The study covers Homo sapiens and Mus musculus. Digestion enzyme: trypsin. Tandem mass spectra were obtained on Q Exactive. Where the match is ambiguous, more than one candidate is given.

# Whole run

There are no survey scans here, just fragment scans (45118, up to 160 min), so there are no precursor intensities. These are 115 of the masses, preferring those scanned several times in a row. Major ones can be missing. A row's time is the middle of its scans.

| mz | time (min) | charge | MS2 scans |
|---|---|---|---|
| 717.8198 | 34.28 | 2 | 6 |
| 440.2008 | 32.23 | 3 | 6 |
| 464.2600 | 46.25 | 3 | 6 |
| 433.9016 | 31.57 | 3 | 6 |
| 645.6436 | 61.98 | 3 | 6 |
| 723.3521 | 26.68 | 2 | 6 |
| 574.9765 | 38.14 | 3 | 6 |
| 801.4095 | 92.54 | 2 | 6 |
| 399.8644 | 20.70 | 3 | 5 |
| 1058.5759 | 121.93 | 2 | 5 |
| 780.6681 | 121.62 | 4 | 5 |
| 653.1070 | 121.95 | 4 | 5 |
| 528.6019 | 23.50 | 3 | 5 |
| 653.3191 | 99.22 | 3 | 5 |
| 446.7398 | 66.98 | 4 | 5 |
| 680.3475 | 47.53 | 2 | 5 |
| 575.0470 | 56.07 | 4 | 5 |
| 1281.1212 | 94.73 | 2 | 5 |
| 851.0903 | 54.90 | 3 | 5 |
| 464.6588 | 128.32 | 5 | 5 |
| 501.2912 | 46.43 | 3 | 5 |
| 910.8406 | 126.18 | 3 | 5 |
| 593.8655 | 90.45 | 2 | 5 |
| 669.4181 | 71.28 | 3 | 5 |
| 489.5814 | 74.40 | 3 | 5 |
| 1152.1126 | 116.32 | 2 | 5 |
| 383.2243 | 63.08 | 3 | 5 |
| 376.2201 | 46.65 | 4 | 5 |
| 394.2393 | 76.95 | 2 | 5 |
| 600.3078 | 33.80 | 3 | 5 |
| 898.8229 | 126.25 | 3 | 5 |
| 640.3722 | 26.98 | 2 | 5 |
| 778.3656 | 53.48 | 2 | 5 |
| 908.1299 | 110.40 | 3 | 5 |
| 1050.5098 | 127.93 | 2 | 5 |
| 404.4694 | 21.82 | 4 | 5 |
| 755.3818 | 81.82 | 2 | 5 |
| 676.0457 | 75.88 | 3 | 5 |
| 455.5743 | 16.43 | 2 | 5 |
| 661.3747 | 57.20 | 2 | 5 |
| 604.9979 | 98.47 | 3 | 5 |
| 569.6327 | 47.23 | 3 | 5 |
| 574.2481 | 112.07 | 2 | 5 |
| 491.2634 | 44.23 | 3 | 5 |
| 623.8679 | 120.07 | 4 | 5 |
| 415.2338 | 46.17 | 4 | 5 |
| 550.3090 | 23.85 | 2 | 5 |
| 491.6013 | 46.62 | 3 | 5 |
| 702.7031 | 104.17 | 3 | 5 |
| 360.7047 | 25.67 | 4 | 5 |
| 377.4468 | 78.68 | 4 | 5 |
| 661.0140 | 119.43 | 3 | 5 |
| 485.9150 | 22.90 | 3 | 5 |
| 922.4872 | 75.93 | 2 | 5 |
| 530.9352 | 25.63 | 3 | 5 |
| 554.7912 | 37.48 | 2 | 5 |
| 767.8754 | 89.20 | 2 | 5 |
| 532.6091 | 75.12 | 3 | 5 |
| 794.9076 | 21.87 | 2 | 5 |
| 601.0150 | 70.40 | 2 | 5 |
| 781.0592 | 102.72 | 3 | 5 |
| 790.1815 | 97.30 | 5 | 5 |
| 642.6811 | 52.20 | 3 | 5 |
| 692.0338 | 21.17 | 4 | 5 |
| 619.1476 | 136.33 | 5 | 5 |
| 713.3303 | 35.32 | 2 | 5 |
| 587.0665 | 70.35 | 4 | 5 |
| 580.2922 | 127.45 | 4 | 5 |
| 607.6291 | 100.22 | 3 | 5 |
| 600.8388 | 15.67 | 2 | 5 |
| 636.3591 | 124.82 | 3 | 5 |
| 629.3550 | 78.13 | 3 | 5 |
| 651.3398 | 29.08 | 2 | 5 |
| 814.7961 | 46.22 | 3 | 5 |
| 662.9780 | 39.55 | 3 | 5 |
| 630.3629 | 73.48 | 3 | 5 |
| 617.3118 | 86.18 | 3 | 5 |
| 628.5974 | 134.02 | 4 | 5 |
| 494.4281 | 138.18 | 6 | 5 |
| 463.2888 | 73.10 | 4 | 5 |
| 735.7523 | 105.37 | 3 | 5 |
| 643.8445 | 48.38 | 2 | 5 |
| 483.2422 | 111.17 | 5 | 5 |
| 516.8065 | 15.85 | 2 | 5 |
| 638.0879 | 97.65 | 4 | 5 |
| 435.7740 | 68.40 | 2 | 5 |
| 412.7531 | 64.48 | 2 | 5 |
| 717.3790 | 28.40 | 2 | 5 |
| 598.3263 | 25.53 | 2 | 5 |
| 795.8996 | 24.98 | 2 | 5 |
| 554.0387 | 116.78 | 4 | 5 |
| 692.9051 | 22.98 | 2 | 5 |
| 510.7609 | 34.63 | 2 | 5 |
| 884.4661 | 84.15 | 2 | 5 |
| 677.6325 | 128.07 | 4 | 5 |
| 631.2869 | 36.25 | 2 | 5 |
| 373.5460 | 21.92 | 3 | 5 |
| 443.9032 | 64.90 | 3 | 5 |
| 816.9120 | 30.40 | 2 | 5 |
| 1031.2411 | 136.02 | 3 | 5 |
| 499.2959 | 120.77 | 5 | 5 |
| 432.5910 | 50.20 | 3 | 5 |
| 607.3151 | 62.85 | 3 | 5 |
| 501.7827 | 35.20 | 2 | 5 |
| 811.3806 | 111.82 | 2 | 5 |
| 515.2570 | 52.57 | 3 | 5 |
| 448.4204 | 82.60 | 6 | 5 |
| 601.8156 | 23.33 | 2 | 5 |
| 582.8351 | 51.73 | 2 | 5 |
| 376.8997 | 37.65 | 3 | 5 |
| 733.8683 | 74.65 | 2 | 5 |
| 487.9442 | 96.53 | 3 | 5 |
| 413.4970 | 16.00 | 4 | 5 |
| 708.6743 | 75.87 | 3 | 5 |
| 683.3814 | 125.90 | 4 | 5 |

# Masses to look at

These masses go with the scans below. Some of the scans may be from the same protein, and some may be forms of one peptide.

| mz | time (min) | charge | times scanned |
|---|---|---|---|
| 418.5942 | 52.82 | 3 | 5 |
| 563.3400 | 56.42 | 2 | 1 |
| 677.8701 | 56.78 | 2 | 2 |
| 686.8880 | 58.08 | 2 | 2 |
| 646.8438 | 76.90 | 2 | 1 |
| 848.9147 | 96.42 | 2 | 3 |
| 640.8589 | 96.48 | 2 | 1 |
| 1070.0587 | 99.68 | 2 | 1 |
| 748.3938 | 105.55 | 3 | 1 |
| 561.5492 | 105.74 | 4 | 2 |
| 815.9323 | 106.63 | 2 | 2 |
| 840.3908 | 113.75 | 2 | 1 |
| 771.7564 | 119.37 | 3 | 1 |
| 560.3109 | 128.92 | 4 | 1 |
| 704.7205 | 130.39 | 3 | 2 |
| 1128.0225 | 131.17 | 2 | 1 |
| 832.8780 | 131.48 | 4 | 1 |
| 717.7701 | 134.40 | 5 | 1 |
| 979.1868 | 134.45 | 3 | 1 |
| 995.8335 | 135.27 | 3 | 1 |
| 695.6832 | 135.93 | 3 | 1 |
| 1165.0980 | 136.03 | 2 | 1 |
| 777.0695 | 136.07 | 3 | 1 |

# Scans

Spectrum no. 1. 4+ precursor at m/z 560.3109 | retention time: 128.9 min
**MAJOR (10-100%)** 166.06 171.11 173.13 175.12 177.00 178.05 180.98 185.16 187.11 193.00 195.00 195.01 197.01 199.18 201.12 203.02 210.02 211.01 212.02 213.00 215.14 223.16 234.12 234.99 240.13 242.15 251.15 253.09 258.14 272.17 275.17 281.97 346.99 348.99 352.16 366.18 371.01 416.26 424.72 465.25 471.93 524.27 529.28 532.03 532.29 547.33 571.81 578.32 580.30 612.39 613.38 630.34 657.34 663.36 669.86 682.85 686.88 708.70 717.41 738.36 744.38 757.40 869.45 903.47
Ranking:
- IHDVLC(+57.02)KLVEKGETDLIQK - very strong, 99%
From: Leucine-rich PPR motif-containing protein, mitochondrial (LRPPRC, P42704)
Assigned peaks:
* 223.16 = a2
* 251.15 = b2
* 258.14 = y2-17
* 275.17 = y2
* 352.16 = int HDV
* 366.18 = b3
* 424.72 = b7-18^2
* 465.25 = b4
* 532.03 = y18^4
* 532.29 = y18^4 M+1
* 571.81 = y10-18^2
* 578.32 = b5
* 630.34 = y11^2
* 663.36 = y17^3
* 686.88 = y12^2
* 717.41 = y6
* 738.36 = b6
* 869.45 = b15^2
* 903.47 = y8

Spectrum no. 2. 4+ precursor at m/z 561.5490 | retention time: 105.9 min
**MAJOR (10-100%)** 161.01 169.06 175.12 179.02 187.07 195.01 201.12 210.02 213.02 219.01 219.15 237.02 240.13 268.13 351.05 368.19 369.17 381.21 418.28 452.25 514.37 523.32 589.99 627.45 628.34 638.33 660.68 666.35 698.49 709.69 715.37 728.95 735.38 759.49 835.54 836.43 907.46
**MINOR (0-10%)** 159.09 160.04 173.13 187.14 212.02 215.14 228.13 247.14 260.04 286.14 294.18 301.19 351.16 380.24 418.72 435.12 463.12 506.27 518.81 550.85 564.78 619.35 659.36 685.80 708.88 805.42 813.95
Ranking:
- VFNDTC(+57.02)RSGGLGGSHALLLLR - very strong, 99%
From: Leucine-rich PPR motif-containing protein, mitochondrial (LRPPRC, P42704)
Assigned peaks:
* 175.12 = y1
* 219.15 = a2
* 228.13 = int GGL
* 247.14 = b2
* 418.28 = y7^2
* 514.37 = y4
* 518.81 = y10^2
* 589.99 = y17^3
* 627.45 = y5
* 628.34 = y18^3
* 666.35 = y19^3
* 698.49 = y6
* 715.37 = y20^3
* 835.54 = y7

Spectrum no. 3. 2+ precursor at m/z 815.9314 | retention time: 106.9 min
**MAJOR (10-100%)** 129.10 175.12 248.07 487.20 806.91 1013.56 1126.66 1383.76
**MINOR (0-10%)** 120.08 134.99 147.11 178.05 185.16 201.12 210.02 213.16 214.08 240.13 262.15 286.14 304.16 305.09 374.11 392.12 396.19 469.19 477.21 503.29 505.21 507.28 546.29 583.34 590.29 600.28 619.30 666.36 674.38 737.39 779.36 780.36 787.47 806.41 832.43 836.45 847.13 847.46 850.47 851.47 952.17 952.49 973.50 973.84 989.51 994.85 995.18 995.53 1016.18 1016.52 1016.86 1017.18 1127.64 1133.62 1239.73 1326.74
Ranking:
- SC(+57.02)GSLLPELKLEER - very strong, 99%
From: Leucine-rich PPR motif-containing protein, mitochondrial (LRPPRC, P42704)
Assigned peaks:
* 175.12 = y1
* 201.12 = int SL
* 248.07 = b2
* 304.16 = y2
* 305.09 = b3
* 374.11 = b4-18
* 392.12 = b4
* 477.21 = a5
* 487.20 = b5-18
* 505.21 = b5
* 507.28 = y8^2
* 546.29 = y4
* 600.28 = b6-18
* 674.38 = y5
* 787.47 = y6
* 806.91 = parent-18^2
* 1013.56 = y8
* 1126.66 = y9
* 1239.73 = y10
* 1326.74 = y11
* 1383.76 = y12

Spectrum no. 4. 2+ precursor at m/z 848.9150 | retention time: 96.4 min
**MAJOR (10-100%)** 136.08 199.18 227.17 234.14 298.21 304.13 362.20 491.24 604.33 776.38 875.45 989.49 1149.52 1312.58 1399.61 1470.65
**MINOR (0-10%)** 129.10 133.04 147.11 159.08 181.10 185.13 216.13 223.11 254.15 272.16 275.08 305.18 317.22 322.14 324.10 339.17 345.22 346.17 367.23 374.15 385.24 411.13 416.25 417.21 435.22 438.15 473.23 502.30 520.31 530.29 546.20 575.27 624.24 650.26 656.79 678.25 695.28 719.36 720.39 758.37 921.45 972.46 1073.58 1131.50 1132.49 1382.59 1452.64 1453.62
Ranking:
- LIASYC(+57.02)NVGDIEGASK - very strong, 99%
From: Leucine-rich PPR motif-containing protein, mitochondrial (LRPPRC, P42704)
Assigned peaks:
* 129.10 = y1-18
* 133.04 = immonium C(cam)
* 136.08 = immonium Y
* 147.11 = y1
* 159.08 = int AS
* 185.13 = int IA
* 199.18 = a2
* 216.13 = y2-18
* 227.17 = b2
* 234.14 = y2
* 254.15 = int IAS-18
* 272.16 = int IAS
* 275.08 = int C(+57.02)N
* 298.21 = b3
* 304.13 = int ASY-18
* 305.18 = y3
* 322.14 = int ASY
* 324.10 = int YC(+57.02)
* 362.20 = y4
* 367.23 = b4-18
* 374.15 = int C(+57.02)NV
* 385.24 = b4
* 411.13 = int SYC(+57.02)
* 435.22 = int IASY
* 438.15 = int YC(+57.02)N
* 473.23 = y5-18
* 491.24 = y5
* 530.29 = b5-18
* 575.27 = y11^2
* 604.33 = y6
* 656.79 = y12^2
* 719.36 = y7
* 758.37 = y8-18
* 776.38 = y8
* 875.45 = y9
* 921.45 = b8
* 972.46 = y10-17
* 989.49 = y10
* 1131.50 = y11-18
* 1132.49 = y11-17
* 1149.52 = y11
* 1312.58 = y12
* 1382.59 = y13-17
* 1399.61 = y13
* 1452.64 = y14-18
* 1453.62 = y14-17
* 1470.65 = y14

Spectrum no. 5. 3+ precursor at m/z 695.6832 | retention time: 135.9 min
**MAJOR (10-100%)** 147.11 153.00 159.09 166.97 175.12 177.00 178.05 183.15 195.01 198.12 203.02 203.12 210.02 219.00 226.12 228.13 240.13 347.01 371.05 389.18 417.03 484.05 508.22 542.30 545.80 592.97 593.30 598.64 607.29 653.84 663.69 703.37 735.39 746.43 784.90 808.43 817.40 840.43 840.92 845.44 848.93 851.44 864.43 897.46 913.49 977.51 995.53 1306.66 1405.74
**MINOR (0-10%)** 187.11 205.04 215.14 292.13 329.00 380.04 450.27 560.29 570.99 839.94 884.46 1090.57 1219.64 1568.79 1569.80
Ranking:
- AGYPQYVSEILEKVTCER - very strong, 99%
From: Leucine-rich PPR motif-containing protein, mitochondrial (LRPPRC, P42704)
Assigned peaks:
* 175.12 = y1
* 292.13 = b3
* 389.18 = b4
* 508.22 = y4
* 545.80 = y9^2
* 598.64 = y15^3
* 607.29 = y5
* 653.84 = y11^2
* 703.37 = y12^2
* 735.39 = y6
* 784.90 = y13^2
* 839.94 = b15^2
* 840.43 = y14-17^2
* 848.93 = y14^2
* 864.43 = y7
* 897.46 = y15^2
* 977.51 = y8
* 1219.64 = y10
* 1306.66 = y11
* 1405.74 = y12
* 1568.79 = y13
* 1569.80 = y13 M+1

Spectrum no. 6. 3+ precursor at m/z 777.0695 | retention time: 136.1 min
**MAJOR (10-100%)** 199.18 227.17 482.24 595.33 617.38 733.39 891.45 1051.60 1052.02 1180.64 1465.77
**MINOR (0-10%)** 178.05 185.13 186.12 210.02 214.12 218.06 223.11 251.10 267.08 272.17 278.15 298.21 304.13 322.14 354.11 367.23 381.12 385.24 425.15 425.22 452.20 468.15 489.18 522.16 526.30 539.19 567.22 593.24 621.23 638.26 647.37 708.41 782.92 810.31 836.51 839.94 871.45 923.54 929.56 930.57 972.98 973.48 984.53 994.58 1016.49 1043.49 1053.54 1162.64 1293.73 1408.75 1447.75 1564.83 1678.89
Against scan 4, this peptide measures about 632.37 Da heavier. The peaks in common include that scan's b2, b3 and b4. Moved by the same mass, divided by the ion's charge: scan 4's y4 to 994.58 (y9 here), y8 to 1408.75 (y13 here), y11^2 to 891.45 (y17^2 here), y12^2 to 972.98 (y18^2 here).
Ranking:
- LIASYCNVGDIEGASKILGFMK - very strong, 99%
From: Leucine-rich PPR motif-containing protein, mitochondrial (LRPPRC, P42704)
Assigned peaks:
* 185.13 = int IA
* 186.12 = int NV-28
* 199.18 = a2
* 214.12 = int NV
* 218.06 = int CN
* 223.11 = int SY-28
* 227.17 = b2
* 251.10 = int SY
* 267.08 = int YC
* 278.15 = y2
* 298.21 = b3
* 304.13 = int ASY-18
* 322.14 = int ASY
* 354.11 = int SYC
* 367.23 = b4-18
* 381.12 = int YCN
* 385.24 = b4
* 425.15 = int ASYC
* 425.22 = y3
* 468.15 = int SYCN
* 482.24 = y4
* 526.30 = y10^2
* 595.33 = y5
* 647.37 = y12^2
* 708.41 = y6
* 733.39 = y14^2
* 782.92 = y15^2
* 836.51 = y7
* 839.94 = y16^2
* 891.45 = y17^2
* 923.54 = y8
* 972.98 = y18^2
* 973.48 = y18^2 M+1
* 994.58 = y9
* 1016.49 = y19^2
* 1043.49 = y20-17^2
* 1051.60 = y10
* 1052.02 = y20^2
* 1180.64 = y11
* 1293.73 = y12
* 1408.75 = y13
* 1447.75 = y14-18
* 1465.77 = y14
* 1564.83 = y15
* 1678.89 = y16

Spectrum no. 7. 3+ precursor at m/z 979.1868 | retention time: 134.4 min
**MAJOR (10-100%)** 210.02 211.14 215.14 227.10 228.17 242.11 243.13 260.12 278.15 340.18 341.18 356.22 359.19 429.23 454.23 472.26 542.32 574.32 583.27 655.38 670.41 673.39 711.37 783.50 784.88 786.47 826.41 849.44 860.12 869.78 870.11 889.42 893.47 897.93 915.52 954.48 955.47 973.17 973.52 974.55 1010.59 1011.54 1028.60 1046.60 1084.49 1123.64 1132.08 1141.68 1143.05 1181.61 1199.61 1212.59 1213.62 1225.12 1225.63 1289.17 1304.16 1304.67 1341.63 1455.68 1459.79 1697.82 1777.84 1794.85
Ranking:
- ASTVKSVLELIPELNEKEEAYNSLMK - very strong, 99%
From: Leucine-rich PPR motif-containing protein, mitochondrial (LRPPRC, P42704)
Assigned peaks:
* 211.14 = int IP
* 215.14 = int LE-28
* 227.10 = int PE
* 228.17 = int VK
* 242.11 = b3-18
* 243.13 = int LE
* 260.12 = b3
* 278.15 = y2
* 340.18 = int IPE
* 341.18 = b4-18
* 356.22 = int LEL
* 359.19 = b4
* 429.23 = int SVLE
* 454.23 = int PELN
* 574.32 = b6
* 583.27 = int PELNE
* 655.38 = b7-18
* 673.39 = b7
* 784.88 = y13^2
* 786.47 = b8
* 826.41 = y7
* 889.42 = y15-17^2
* 897.93 = y15^2
* 915.52 = b9
* 954.48 = y16^2
* 955.47 = y8
* 973.17 = parent-18^3
* 973.52 = parent-17^3
* 1010.59 = b10-18
* 1028.60 = b10
* 1084.49 = y9
* 1132.08 = y19^2
* 1141.68 = b11
* 1181.61 = y20^2
* 1212.59 = y10
* 1225.12 = y21^2
* 1225.63 = y21^2 M+1
* 1289.17 = y22^2
* 1341.63 = y11
* 1455.68 = y12
* 1697.82 = y14
* 1777.84 = y15-17
* 1794.85 = y15

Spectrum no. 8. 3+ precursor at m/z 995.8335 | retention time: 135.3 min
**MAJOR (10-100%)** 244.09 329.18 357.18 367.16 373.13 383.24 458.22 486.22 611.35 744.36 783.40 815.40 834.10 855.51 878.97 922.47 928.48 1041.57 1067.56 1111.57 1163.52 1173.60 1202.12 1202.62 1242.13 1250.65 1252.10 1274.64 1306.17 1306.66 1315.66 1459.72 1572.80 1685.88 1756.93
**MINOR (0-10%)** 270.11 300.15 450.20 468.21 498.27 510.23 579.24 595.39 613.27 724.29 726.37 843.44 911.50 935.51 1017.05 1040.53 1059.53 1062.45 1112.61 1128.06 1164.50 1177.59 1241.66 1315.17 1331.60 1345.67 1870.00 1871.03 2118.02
Ranking:
- DAGIEPGPDTYLALLNAYAEKGDIDHVK - very strong, 99%
From: Leucine-rich PPR motif-containing protein, mitochondrial (LRPPRC, P42704)
Assigned peaks:
* 244.09 = b3
* 270.11 = int GPD
* 300.15 = int GIE
* 329.18 = a4
* 357.18 = b4
* 367.16 = int PGPD
* 383.24 = y3
* 458.22 = a5
* 468.21 = b5-18
* 486.22 = b5
* 498.27 = y4
* 611.35 = y5
* 726.37 = y6
* 783.40 = y7
* 843.44 = y15^2
* 878.97 = y16^2
* 911.50 = y8
* 935.51 = y17^2
* 1017.05 = y18^2
* 1040.53 = y9
* 1067.56 = y19^2
* 1111.57 = y10
* 1173.60 = y21^2
* 1202.12 = y22^2
* 1202.62 = y22^2 M+1
* 1242.13 = y23-17^2
* 1250.65 = y23^2
* 1274.64 = y11
* 1306.17 = y24-18^2
* 1306.66 = y24-17^2
* 1315.17 = y24^2
* 1315.66 = y24^2 M+1
* 1345.67 = y12
* 1459.72 = y13
* 1572.80 = y14
* 1685.88 = y15
* 1756.93 = y16
* 1870.00 = y17

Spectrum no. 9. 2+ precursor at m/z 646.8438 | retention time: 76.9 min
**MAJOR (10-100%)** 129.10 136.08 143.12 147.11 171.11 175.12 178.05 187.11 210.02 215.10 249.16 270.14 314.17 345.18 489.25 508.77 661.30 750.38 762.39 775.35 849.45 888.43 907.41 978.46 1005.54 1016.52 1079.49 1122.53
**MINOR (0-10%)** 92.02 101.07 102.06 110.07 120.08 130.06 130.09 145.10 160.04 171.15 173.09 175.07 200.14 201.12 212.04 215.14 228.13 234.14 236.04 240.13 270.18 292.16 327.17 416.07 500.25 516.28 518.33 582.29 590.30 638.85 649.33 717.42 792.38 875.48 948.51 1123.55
Ranking:
- LYKINGDWQR - very strong, 99%
From: Leucine-rich PPR motif-containing protein, mitochondrial (LRPPRC, P42704)
Assigned peaks:
* 101.07 = immonium Q
* 136.08 = immonium Y
* 175.12 = y1
* 249.16 = a2
* 489.25 = y3
* 500.25 = y8-17^2
* 508.77 = y8^2
* 518.33 = b4
* 590.30 = y9^2
* 661.30 = y5
* 775.35 = y6
* 888.43 = y7
* 1016.52 = y8

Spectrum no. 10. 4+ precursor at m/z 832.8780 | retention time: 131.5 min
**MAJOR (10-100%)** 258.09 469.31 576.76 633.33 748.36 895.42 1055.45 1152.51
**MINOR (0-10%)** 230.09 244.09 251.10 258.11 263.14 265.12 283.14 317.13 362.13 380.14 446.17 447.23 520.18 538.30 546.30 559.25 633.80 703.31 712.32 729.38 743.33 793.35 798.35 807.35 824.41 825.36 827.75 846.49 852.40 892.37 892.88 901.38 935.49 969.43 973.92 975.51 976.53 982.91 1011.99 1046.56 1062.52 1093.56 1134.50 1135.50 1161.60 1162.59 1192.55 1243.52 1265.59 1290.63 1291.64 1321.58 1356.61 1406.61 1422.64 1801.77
Ranking:
- GMQELGVHPDQETYTDYVIPC(+57.02)FDSVNSAR - very strong, 99%
From: Leucine-rich PPR motif-containing protein, mitochondrial (LRPPRC, P42704)
Assigned peaks:
* 230.09 = int PC(+57.02)-28
* 244.09 = int DQ
* 258.09 = int PC(+57.02)
* 258.11 = int QE
* 263.14 = int YV
* 265.12 = int TY
* 317.13 = b3
* 362.13 = int YTD-18
* 380.14 = int YTD
* 446.17 = b4
* 447.23 = y4
* 520.18 = int PC(+57.02)FD
* 546.30 = y5
* 559.25 = b5
* 576.76 = y10^2
* 633.33 = y6
* 703.31 = b13-17^2
* 748.36 = y7
* 793.35 = b14^2
* 824.41 = a8
* 852.40 = b8
* 892.37 = b16-18^2
* 892.88 = b16-17^2
* 895.42 = y8
* 901.38 = b16^2
* 973.92 = b17-18^2
* 982.91 = b17^2
* 1055.45 = y9
* 1134.50 = y10-18
* 1135.50 = y10-17
* 1152.51 = y10
* 1192.55 = b11
* 1265.59 = y11
* 1321.58 = b12
* 1422.64 = b13
* 1801.77 = b16

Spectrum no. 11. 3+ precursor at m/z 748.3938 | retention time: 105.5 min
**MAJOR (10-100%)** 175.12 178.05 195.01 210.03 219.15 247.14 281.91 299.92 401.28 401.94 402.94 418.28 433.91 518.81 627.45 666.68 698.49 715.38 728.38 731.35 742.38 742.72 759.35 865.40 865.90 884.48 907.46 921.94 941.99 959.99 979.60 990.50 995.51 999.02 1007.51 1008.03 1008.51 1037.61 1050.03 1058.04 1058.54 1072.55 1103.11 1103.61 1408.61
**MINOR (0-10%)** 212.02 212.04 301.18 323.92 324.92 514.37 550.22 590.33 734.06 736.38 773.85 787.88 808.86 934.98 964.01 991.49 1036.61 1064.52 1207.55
The same neutral mass as scan 2, at another charge and at about the same time. Shared peaks include scan 2's b2, y1, y4, y5, y6, y7^2 and y10^2.
Ranking:
- VFNDTC(+57.02)RSGGLGGSHALLLLR - very strong, 99%
From: Leucine-rich PPR motif-containing protein, mitochondrial (LRPPRC, P42704)
Assigned peaks:
* 175.12 = y1
* 219.15 = a2
* 247.14 = b2
* 401.28 = y3
* 418.28 = y7^2
* 514.37 = y4
* 518.81 = y10^2
* 627.45 = y5
* 698.49 = y6
* 742.38 = parent-18^3
* 742.72 = parent-17^3
* 808.86 = b16^2
* 865.40 = b17^2
* 865.90 = b17^2 M+1
* 884.48 = y17^2
* 921.94 = b18^2
* 941.99 = y18^2
* 979.60 = y9
* 990.50 = y19-17^2
* 999.02 = y19^2
* 1036.61 = y10
* 1037.61 = y10 M+1
* 1072.55 = y20^2
* 1207.55 = b11
* 1408.61 = b14

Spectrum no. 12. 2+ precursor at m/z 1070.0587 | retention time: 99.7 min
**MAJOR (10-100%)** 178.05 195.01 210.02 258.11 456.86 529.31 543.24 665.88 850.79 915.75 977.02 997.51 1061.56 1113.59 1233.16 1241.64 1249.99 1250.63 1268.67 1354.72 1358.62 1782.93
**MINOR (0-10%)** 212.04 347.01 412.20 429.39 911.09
Ranking:
- ADAVWNKIQEENVIPREK - strong, 90%
From: Leucine-rich PPR motif-containing protein, mitochondrial (LRPPRC, P42704)
Assigned peaks:
* 258.11 = b3
* 529.31 = y4
* 543.24 = b5
* 977.02 = y16^2
* 1061.56 = parent-17^2
* 1113.59 = y9
* 1241.64 = y10
* 1354.72 = y11
* 1782.93 = y14

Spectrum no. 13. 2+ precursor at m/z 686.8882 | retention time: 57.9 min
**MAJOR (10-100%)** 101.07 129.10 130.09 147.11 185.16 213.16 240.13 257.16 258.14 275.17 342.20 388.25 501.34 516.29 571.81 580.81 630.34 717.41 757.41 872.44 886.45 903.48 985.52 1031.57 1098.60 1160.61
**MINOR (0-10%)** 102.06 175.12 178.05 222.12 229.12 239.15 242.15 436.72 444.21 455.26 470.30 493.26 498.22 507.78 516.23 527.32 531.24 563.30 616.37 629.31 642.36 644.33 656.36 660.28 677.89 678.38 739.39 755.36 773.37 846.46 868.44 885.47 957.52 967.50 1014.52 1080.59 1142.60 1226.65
Against scan 1, the neutral mass is about 865.45 Da lighter. Recurring here: that scan's y2, y6, y8 and y11^2. Moved by the same mass, divided by the ion's charge: scan 1's b15^2 to 436.72 (b8^2 here).
Ranking:
- LVEKGETDLIQK - very strong, 99%
From: Leucine-rich PPR motif-containing protein, mitochondrial (LRPPRC, P42704)
Assigned peaks:
* 101.07 = immonium Q
* 102.06 = immonium E
* 129.10 = y1-18
* 130.09 = y1-17
* 147.11 = y1
* 185.16 = a2
* 213.16 = b2
* 229.12 = int VE
* 242.15 = int IQ
* 257.16 = y2-18
* 258.14 = y2-17
* 275.17 = y2
* 342.20 = b3
* 388.25 = y3
* 436.72 = b8^2
* 444.21 = int EKGE
* 470.30 = b4
* 493.26 = b9^2
* 501.34 = y4
* 507.78 = y9-17^2
* 516.29 = y9^2
* 527.32 = b5
* 571.81 = y10-18^2
* 580.81 = y10^2
* 616.37 = y5
* 630.34 = y11^2
* 656.36 = b6
* 678.38 = parent-17^2
* 717.41 = y6
* 757.41 = b7
* 846.46 = y7
* 872.44 = b8
* 885.47 = y8-18
* 886.45 = y8-17
* 903.48 = y8
* 957.52 = a9
* 967.50 = b9-18
* 985.52 = b9
* 1031.57 = y9
* 1080.59 = b10-18
* 1098.60 = b10
* 1142.60 = y10-18
* 1160.61 = y10
* 1226.65 = b11

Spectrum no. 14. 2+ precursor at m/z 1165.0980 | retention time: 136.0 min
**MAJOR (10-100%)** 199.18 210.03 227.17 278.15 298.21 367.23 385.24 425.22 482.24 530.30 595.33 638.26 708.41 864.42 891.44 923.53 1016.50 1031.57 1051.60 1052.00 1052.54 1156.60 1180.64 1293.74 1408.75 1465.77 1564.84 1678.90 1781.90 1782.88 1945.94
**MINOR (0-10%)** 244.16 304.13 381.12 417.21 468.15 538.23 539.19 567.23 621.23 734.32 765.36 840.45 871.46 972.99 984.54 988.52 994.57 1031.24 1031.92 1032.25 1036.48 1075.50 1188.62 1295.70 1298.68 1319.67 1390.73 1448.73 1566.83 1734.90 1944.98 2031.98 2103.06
The same neutral mass as scan 6, in a different charge state and at about the same time. Shared peaks include that scan's y13, y14, y15, y16, y17^2, y18^2, y19^2 and y20^2.
Ranking:
- LIASYCNVGDIEGASKILGFMK - very strong, 99%
From: Leucine-rich PPR motif-containing protein, mitochondrial (LRPPRC, P42704)
Assigned peaks:
* 199.18 = a2
* 227.17 = b2
* 278.15 = y2
* 298.21 = b3
* 367.23 = b4-18
* 381.12 = int YCN
* 385.24 = b4
* 425.22 = y3
* 468.15 = int SYCN
* 482.24 = y4
* 530.30 = b5-18
* 595.33 = y5
* 708.41 = y6
* 765.36 = b7
* 864.42 = b8
* 891.44 = y17^2
* 923.53 = y8
* 972.99 = y18^2
* 994.57 = y9
* 1016.50 = y19^2
* 1036.48 = b10
* 1051.60 = y10
* 1052.00 = y20^2
* 1156.60 = parent-17^2
* 1180.64 = y11
* 1293.74 = y12
* 1390.73 = y13-18
* 1408.75 = y13
* 1448.73 = y14-17
* 1465.77 = y14
* 1564.84 = y15
* 1678.90 = y16
* 1734.90 = b17
* 1781.90 = y17
* 1944.98 = y18
* 2031.98 = y19
* 2103.06 = y20

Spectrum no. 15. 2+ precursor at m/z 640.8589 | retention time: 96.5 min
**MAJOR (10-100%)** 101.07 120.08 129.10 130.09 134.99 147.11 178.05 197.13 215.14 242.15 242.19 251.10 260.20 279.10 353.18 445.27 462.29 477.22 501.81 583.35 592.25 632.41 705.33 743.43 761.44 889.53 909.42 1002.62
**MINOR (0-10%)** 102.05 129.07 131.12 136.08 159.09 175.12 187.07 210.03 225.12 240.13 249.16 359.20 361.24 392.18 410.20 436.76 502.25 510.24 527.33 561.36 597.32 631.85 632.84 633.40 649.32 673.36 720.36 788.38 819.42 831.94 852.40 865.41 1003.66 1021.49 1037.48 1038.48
Ranking:
- DYLKEAVTTLK - very strong, 99%
From: Leucine-rich PPR motif-containing protein, mitochondrial (LRPPRC, P42704)
Assigned peaks:
* 102.05 = immonium E
* 129.10 = y1-18
* 130.09 = y1-17
* 136.08 = immonium Y
* 147.11 = y1
* 197.13 = int TL-18
* 215.14 = int TL
* 242.19 = y2-18
* 251.10 = a2
* 260.20 = y2
* 279.10 = b2
* 361.24 = y3
* 392.18 = b3
* 436.76 = y8-17^2
* 445.27 = y8^2
* 462.29 = y4
* 501.81 = y9^2
* 561.36 = y5
* 583.35 = y10^2
* 631.85 = parent-18^2
* 649.32 = b5
* 720.36 = b6
* 743.43 = y7-18
* 761.44 = y7
* 819.42 = b7
* 889.53 = y8
* 1002.62 = y9
Looks chimeric with: EIQGFLDC(+57.02)AAR (2+), giving y1 175.12, y4 477.22, y5 592.25, y6 705.33, y7 852.40, y8 909.42, y9 1037.48

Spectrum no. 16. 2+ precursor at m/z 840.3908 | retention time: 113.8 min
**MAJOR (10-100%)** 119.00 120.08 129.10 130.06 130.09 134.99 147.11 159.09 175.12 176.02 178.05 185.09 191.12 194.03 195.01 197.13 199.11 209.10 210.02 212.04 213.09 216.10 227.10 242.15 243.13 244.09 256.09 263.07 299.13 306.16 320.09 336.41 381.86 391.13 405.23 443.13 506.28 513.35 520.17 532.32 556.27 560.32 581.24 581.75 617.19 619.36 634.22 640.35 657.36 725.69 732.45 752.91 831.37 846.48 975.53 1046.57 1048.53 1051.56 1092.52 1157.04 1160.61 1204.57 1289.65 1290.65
Ranking:
- AGDM(+15.99)ENAENILTVMR - very strong, 99%
From: Leucine-rich PPR motif-containing protein, mitochondrial (LRPPRC, P42704)
Assigned peaks:
* 175.12 = y1
* 216.10 = a3
* 244.09 = b3
* 263.07 = int DM(+15.99)
* 306.16 = y2
* 320.09 = int GDM(+15.99)
* 391.13 = b4
* 405.23 = y3
* 506.28 = y4
* 520.17 = b5
* 617.19 = b6-17
* 619.36 = y5
* 634.22 = b6
* 732.45 = y6
* 846.48 = y7
* 975.53 = y8
* 1046.57 = y9
* 1160.61 = y10
* 1289.65 = y11
* 1290.65 = y11 M+1

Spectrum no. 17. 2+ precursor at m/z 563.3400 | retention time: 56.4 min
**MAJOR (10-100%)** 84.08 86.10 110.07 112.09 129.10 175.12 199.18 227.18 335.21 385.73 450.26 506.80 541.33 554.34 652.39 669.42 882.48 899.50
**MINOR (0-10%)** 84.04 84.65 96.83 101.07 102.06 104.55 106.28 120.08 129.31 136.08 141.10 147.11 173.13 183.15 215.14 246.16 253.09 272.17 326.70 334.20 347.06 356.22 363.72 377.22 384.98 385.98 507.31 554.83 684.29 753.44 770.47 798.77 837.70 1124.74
Ranking:
- IIETPGIRAR - very strong, 99%
From: Leucine-rich PPR motif-containing protein, mitochondrial (LRPPRC, P42704)
Assigned peaks:
* 84.04 = immonium E-18
* 86.10 = immonium L/I
* 102.06 = immonium E
* 112.09 = immonium R-17
* 175.12 = y1
* 199.18 = a2
* 227.18 = b2
* 246.16 = y2
* 326.70 = y6-17^2
* 335.21 = y6^2
* 356.22 = b3
* 377.22 = y7-17^2
* 385.73 = y7^2
* 450.26 = y8^2
* 506.80 = y9^2
* 554.34 = parent-18^2
* 554.83 = parent-17^2
* 652.39 = y6-17
* 669.42 = y6
* 753.44 = y7-17
* 882.48 = y8-17
* 899.50 = y8

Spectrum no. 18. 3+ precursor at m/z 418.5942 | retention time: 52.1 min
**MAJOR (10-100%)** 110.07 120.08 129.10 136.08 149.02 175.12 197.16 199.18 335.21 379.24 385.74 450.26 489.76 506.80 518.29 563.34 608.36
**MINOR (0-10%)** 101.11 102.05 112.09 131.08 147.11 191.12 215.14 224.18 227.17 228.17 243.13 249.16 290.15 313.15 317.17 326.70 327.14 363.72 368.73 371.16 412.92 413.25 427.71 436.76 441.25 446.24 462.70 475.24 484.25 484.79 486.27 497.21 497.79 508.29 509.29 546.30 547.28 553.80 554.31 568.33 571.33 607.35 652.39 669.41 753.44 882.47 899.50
Against scan 17, the neutral mass is about 128.10 Da heavier. Shared peaks include that scan's y1, y6, y6^2, y7^2, y8, y8^2 and y9^2.
Ranking:
- KIIETPGIRAR - very strong, 99%
From: Leucine-rich PPR motif-containing protein, mitochondrial (LRPPRC, P42704)
Assigned peaks:
* 101.11 = a1
* 102.05 = immonium E
* 112.09 = immonium R-17
* 175.12 = y1
* 224.18 = b2-18
* 326.70 = y6-17^2
* 335.21 = y6^2
* 385.74 = y7^2
* 412.92 = parent-17^3
* 413.25 = parent-17^3 M+1
* 441.25 = y8-18^2
* 450.26 = y8^2
* 497.79 = y9-18^2
* 506.80 = y9^2
* 563.34 = y10^2
* 568.33 = b5-17
* 652.39 = y6-17
* 669.41 = y6
* 753.44 = y7-17
* 882.47 = y8-17
* 899.50 = y8

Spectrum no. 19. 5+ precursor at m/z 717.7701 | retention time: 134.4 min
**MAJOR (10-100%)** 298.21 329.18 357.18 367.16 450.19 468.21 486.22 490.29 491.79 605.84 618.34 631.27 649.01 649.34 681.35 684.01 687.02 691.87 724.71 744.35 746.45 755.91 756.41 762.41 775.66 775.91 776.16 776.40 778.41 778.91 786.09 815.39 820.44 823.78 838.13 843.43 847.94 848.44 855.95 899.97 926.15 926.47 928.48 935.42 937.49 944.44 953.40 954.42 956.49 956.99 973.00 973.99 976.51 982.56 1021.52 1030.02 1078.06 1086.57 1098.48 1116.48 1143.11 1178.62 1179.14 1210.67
Compared with scan 8, this peptide measures about 599.34 Da heavier. The peaks in common include scan 8's b4 and b5. Shifted by that mass, divided by the ion's charge: that scan's y3 to 982.56 (y8 here), y5 to 1210.67 (y10 here), y15^2 to 1143.11 (y20^2 here), y16^2 to 1178.62 (y21^2 here).
Ranking:
- DAGIEPGPDTYLALLNAYAEKGDIDHVKQTLEK - very strong, 99%
From: Leucine-rich PPR motif-containing protein, mitochondrial (LRPPRC, P42704)
Assigned peaks:
* 298.21 = int LAL
* 329.18 = a4
* 357.18 = b4
* 367.16 = int PGPD
* 468.21 = b5-18
* 486.22 = b5
* 490.29 = y4
* 491.79 = y8^2
* 605.84 = y10^2
* 618.34 = y5
* 631.27 = int PGPDTY
* 649.01 = y17^3
* 649.34 = y17^3 M+1
* 687.02 = y18^3
* 691.87 = y12^2
* 724.71 = y19^3
* 746.45 = y6
* 755.91 = y13^2
* 756.41 = y13^2 M+1
* 762.41 = y20^3
* 786.09 = y21^3
* 820.44 = y14^2
* 823.78 = y22^3
* 855.95 = y15^2
* 928.48 = y16-18^2
* 937.49 = y16^2
* 973.00 = y17^2
* 982.56 = y8
* 1021.52 = y18-17^2
* 1030.02 = y18^2
* 1078.06 = y19-17^2
* 1086.57 = y19^2
* 1098.48 = b11-18
* 1116.48 = b11
* 1143.11 = y20^2
* 1178.62 = y21^2
* 1210.67 = y10

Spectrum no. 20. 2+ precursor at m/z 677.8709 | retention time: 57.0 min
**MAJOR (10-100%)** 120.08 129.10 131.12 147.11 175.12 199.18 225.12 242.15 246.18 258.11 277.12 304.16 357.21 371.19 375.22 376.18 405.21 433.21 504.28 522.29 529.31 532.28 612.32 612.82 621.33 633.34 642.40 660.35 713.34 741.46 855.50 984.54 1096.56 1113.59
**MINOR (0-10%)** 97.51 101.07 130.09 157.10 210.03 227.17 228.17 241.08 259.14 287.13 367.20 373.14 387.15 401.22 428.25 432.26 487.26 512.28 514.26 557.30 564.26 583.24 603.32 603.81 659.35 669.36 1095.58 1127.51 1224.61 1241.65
Against scan 12, this peptide measures about 784.38 Da lighter. Shared peaks include that scan's y4, y9 and y10.
Ranking:
- IQEENVIPREK - very strong, 99%
From: Leucine-rich PPR motif-containing protein, mitochondrial (LRPPRC, P42704)
Assigned peaks:
* 101.07 = immonium Q
* 129.10 = y1-18
* 130.09 = y1-17
* 147.11 = y1
* 225.12 = b2-17
* 242.15 = b2
* 258.11 = int QE
* 371.19 = b3
* 373.14 = int EEN
* 387.15 = int QEE
* 428.25 = y7^2
* 432.26 = y3
* 512.28 = y4-17
* 529.31 = y4
* 557.30 = y9^2
* 612.32 = y10-18^2
* 612.82 = y10-17^2
* 621.33 = y10^2
* 642.40 = y5
* 669.36 = parent-17^2
* 713.34 = b6
* 741.46 = y6
* 855.50 = y7
* 984.54 = y8
* 1095.58 = y9-18
* 1096.56 = y9-17
* 1113.59 = y9
* 1224.61 = y10-17
* 1241.65 = y10

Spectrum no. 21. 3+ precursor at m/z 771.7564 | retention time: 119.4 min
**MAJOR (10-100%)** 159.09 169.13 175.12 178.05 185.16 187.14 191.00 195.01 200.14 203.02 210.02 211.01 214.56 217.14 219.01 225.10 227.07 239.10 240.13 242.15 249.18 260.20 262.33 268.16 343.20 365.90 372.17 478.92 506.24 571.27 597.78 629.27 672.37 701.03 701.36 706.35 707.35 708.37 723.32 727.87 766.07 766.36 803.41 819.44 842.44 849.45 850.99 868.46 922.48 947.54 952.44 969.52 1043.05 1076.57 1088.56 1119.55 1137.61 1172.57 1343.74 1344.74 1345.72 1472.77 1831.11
Ranking:
- KVIEEQLEPAVEKISIMAER isolated at M+1 - very strong, 99%
From: Leucine-rich PPR motif-containing protein, mitochondrial (LRPPRC, P42704)
Assigned peaks:
* 175.12 = y1
* 268.16 = int PAV
* 372.17 = int IEE
* 506.24 = y4
* 672.37 = y12^2
* 706.35 = y6
* 819.44 = y7
* 947.54 = y8
* 969.52 = b8
* 1043.05 = y18^2
* 1076.57 = y9
* 1137.61 = b10
* 1343.74 = y12
* 1344.74 = y12 M+1
* 1472.77 = y13

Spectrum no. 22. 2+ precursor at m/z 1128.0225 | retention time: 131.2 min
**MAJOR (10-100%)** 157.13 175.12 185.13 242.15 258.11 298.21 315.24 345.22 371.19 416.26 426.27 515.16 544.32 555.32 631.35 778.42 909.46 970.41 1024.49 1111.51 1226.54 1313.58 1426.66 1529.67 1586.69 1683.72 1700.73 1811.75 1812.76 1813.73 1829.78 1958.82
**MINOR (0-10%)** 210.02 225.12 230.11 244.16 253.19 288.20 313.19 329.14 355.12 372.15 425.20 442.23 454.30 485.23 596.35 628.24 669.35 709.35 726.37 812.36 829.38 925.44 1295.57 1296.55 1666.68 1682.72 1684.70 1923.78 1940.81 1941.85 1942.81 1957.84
Ranking:
- AILQENGCLSDSDMFSQAGLR - very strong, 99%
From: Leucine-rich PPR motif-containing protein, mitochondrial (LRPPRC, P42704)
Assigned peaks:
* 157.13 = a2
* 175.12 = y1
* 185.13 = b2
* 230.11 = int QE-28
* 242.15 = int LQ
* 258.11 = int QE
* 288.20 = y2
* 298.21 = b3
* 345.22 = y3
* 371.19 = int LQE
* 372.15 = int QEN
* 416.26 = y4
* 426.27 = b4
* 485.23 = int LQEN
* 544.32 = y5
* 555.32 = b5
* 631.35 = y6
* 669.35 = b6
* 709.35 = b7-17
* 726.37 = b7
* 778.42 = y7
* 812.36 = b8-17
* 829.38 = b8
* 909.46 = y8
* 925.44 = b9-17
* 970.41 = y18-18^2
* 1024.49 = y9
* 1111.51 = y10
* 1226.54 = y11
* 1295.57 = y12-18
* 1296.55 = y12-17
* 1313.58 = y12
* 1426.66 = y13
* 1529.67 = y14
* 1586.69 = y15
* 1682.72 = y16-18
* 1683.72 = y16-17
* 1700.73 = y16
* 1812.76 = y17-17
* 1829.78 = y17
* 1940.81 = y18-17
* 1957.84 = y18

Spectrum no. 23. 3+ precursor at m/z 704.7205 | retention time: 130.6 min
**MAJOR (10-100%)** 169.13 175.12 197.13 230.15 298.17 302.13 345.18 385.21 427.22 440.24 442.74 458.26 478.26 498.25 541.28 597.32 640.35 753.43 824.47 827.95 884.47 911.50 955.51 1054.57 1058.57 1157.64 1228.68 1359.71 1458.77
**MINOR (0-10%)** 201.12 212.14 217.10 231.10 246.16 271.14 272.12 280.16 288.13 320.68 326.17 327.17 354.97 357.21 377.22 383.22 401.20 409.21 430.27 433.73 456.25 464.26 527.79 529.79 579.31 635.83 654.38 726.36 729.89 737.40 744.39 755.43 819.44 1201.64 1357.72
Ranking:
- TKDLPVTEAVFSALVTGHAR - very strong, 99%
From: Leucine-rich PPR motif-containing protein, mitochondrial (LRPPRC, P42704)
Assigned peaks:
* 169.13 = int PV-28
* 175.12 = y1
* 197.13 = int PV
* 201.12 = int VT
* 212.14 = b2-18
* 230.15 = b2
* 231.10 = int TE
* 246.16 = y2
* 271.14 = y5^2
* 280.16 = int PVT-18
* 298.17 = int PVT
* 302.13 = int TEA
* 320.68 = y6^2
* 326.17 = int DLP
* 327.17 = b3-18
* 345.18 = b3
* 357.21 = int KDL
* 377.22 = y7^2
* 383.22 = y3
* 401.20 = int VTEA
* 427.22 = int PVTE
* 430.27 = a4
* 433.73 = b8-18^2
* 440.24 = y4
* 442.74 = b8^2
* 456.25 = y9^2
* 458.26 = b4
* 478.26 = b9^2
* 498.25 = int PVTEA
* 527.79 = b10^2
* 529.79 = y10^2
* 541.28 = y5
* 597.32 = int PVTEAV
* 635.83 = b12-18^2
* 640.35 = y6
* 654.38 = b6
* 729.89 = y14^2
* 753.43 = y7
* 755.43 = b7
* 819.44 = y16-17^2
* 824.47 = y8
* 827.95 = y16^2
* 884.47 = b8
* 911.50 = y9
* 955.51 = b9
* 1054.57 = b10
* 1058.57 = y10
* 1157.64 = y11
* 1201.64 = b11
* 1228.68 = y12
* 1357.72 = y13
* 1359.71 = b13
* 1458.77 = y14

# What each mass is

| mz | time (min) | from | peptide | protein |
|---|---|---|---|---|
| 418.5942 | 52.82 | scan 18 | KIIETPGIRAR | LRPPRC |
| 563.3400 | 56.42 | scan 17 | IIETPGIRAR | LRPPRC |
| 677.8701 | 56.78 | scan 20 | IQEENVIPREK | LRPPRC |
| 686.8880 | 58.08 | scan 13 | LVEKGETDLIQK | LRPPRC |
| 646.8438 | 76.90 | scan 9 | LYKINGDWQR | LRPPRC |
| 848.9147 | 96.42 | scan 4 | LIASYC(+57.02)NVGDIEGASK | LRPPRC |
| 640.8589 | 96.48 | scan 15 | DYLKEAVTTLK | LRPPRC |
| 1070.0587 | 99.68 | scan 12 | ADAVWNKIQEENVIPREK | LRPPRC |
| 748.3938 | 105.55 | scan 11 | VFNDTC(+57.02)RSGGLGGSHALLLLR | LRPPRC |
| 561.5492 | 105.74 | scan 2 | VFNDTC(+57.02)RSGGLGGSHALLLLR | LRPPRC |
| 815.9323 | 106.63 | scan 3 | SC(+57.02)GSLLPELKLEER | LRPPRC |
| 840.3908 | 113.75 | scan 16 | AGDM(+15.99)ENAENILTVMR | LRPPRC |
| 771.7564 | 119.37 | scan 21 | KVIEEQLEPAVEKISIMAER isolated at M+1 | LRPPRC |
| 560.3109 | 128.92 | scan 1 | IHDVLC(+57.02)KLVEKGETDLIQK | LRPPRC |
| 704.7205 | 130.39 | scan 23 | TKDLPVTEAVFSALVTGHAR | LRPPRC |
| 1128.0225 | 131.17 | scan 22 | AILQENGCLSDSDMFSQAGLR | LRPPRC |
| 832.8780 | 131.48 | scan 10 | GMQELGVHPDQETYTDYVIPC(+57.02)FDSVNSAR | LRPPRC |
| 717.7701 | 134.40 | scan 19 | DAGIEPGPDTYLALLNAYAEKGDIDHVKQTLEK | LRPPRC |
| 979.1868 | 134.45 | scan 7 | ASTVKSVLELIPELNEKEEAYNSLMK | LRPPRC |
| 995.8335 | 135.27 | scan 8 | DAGIEPGPDTYLALLNAYAEKGDIDHVK | LRPPRC |
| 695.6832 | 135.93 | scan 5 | AGYPQYVSEILEKVTCER | LRPPRC |
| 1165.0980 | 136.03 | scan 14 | LIASYCNVGDIEGASKILGFMK | LRPPRC |
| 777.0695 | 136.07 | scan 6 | LIASYCNVGDIEGASKILGFMK | LRPPRC |

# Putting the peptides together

- Scans 1, 2, 3, 4, 5, 6, 7, 8, 9, 10, 11, 12, 13, 14, 15, 16, 17, 18, 19, 20, 21, 22 and 23: 21 peptides of Leucine-rich PPR motif-containing protein, mitochondrial (LRPPRC, P42704). These scans cover residues 108-142, 203-292, 315-332, 464-513, 858-876, 909-919, 964-991, 1118-1128, 1224-1243 and 1301-1326 of its 1394 residues.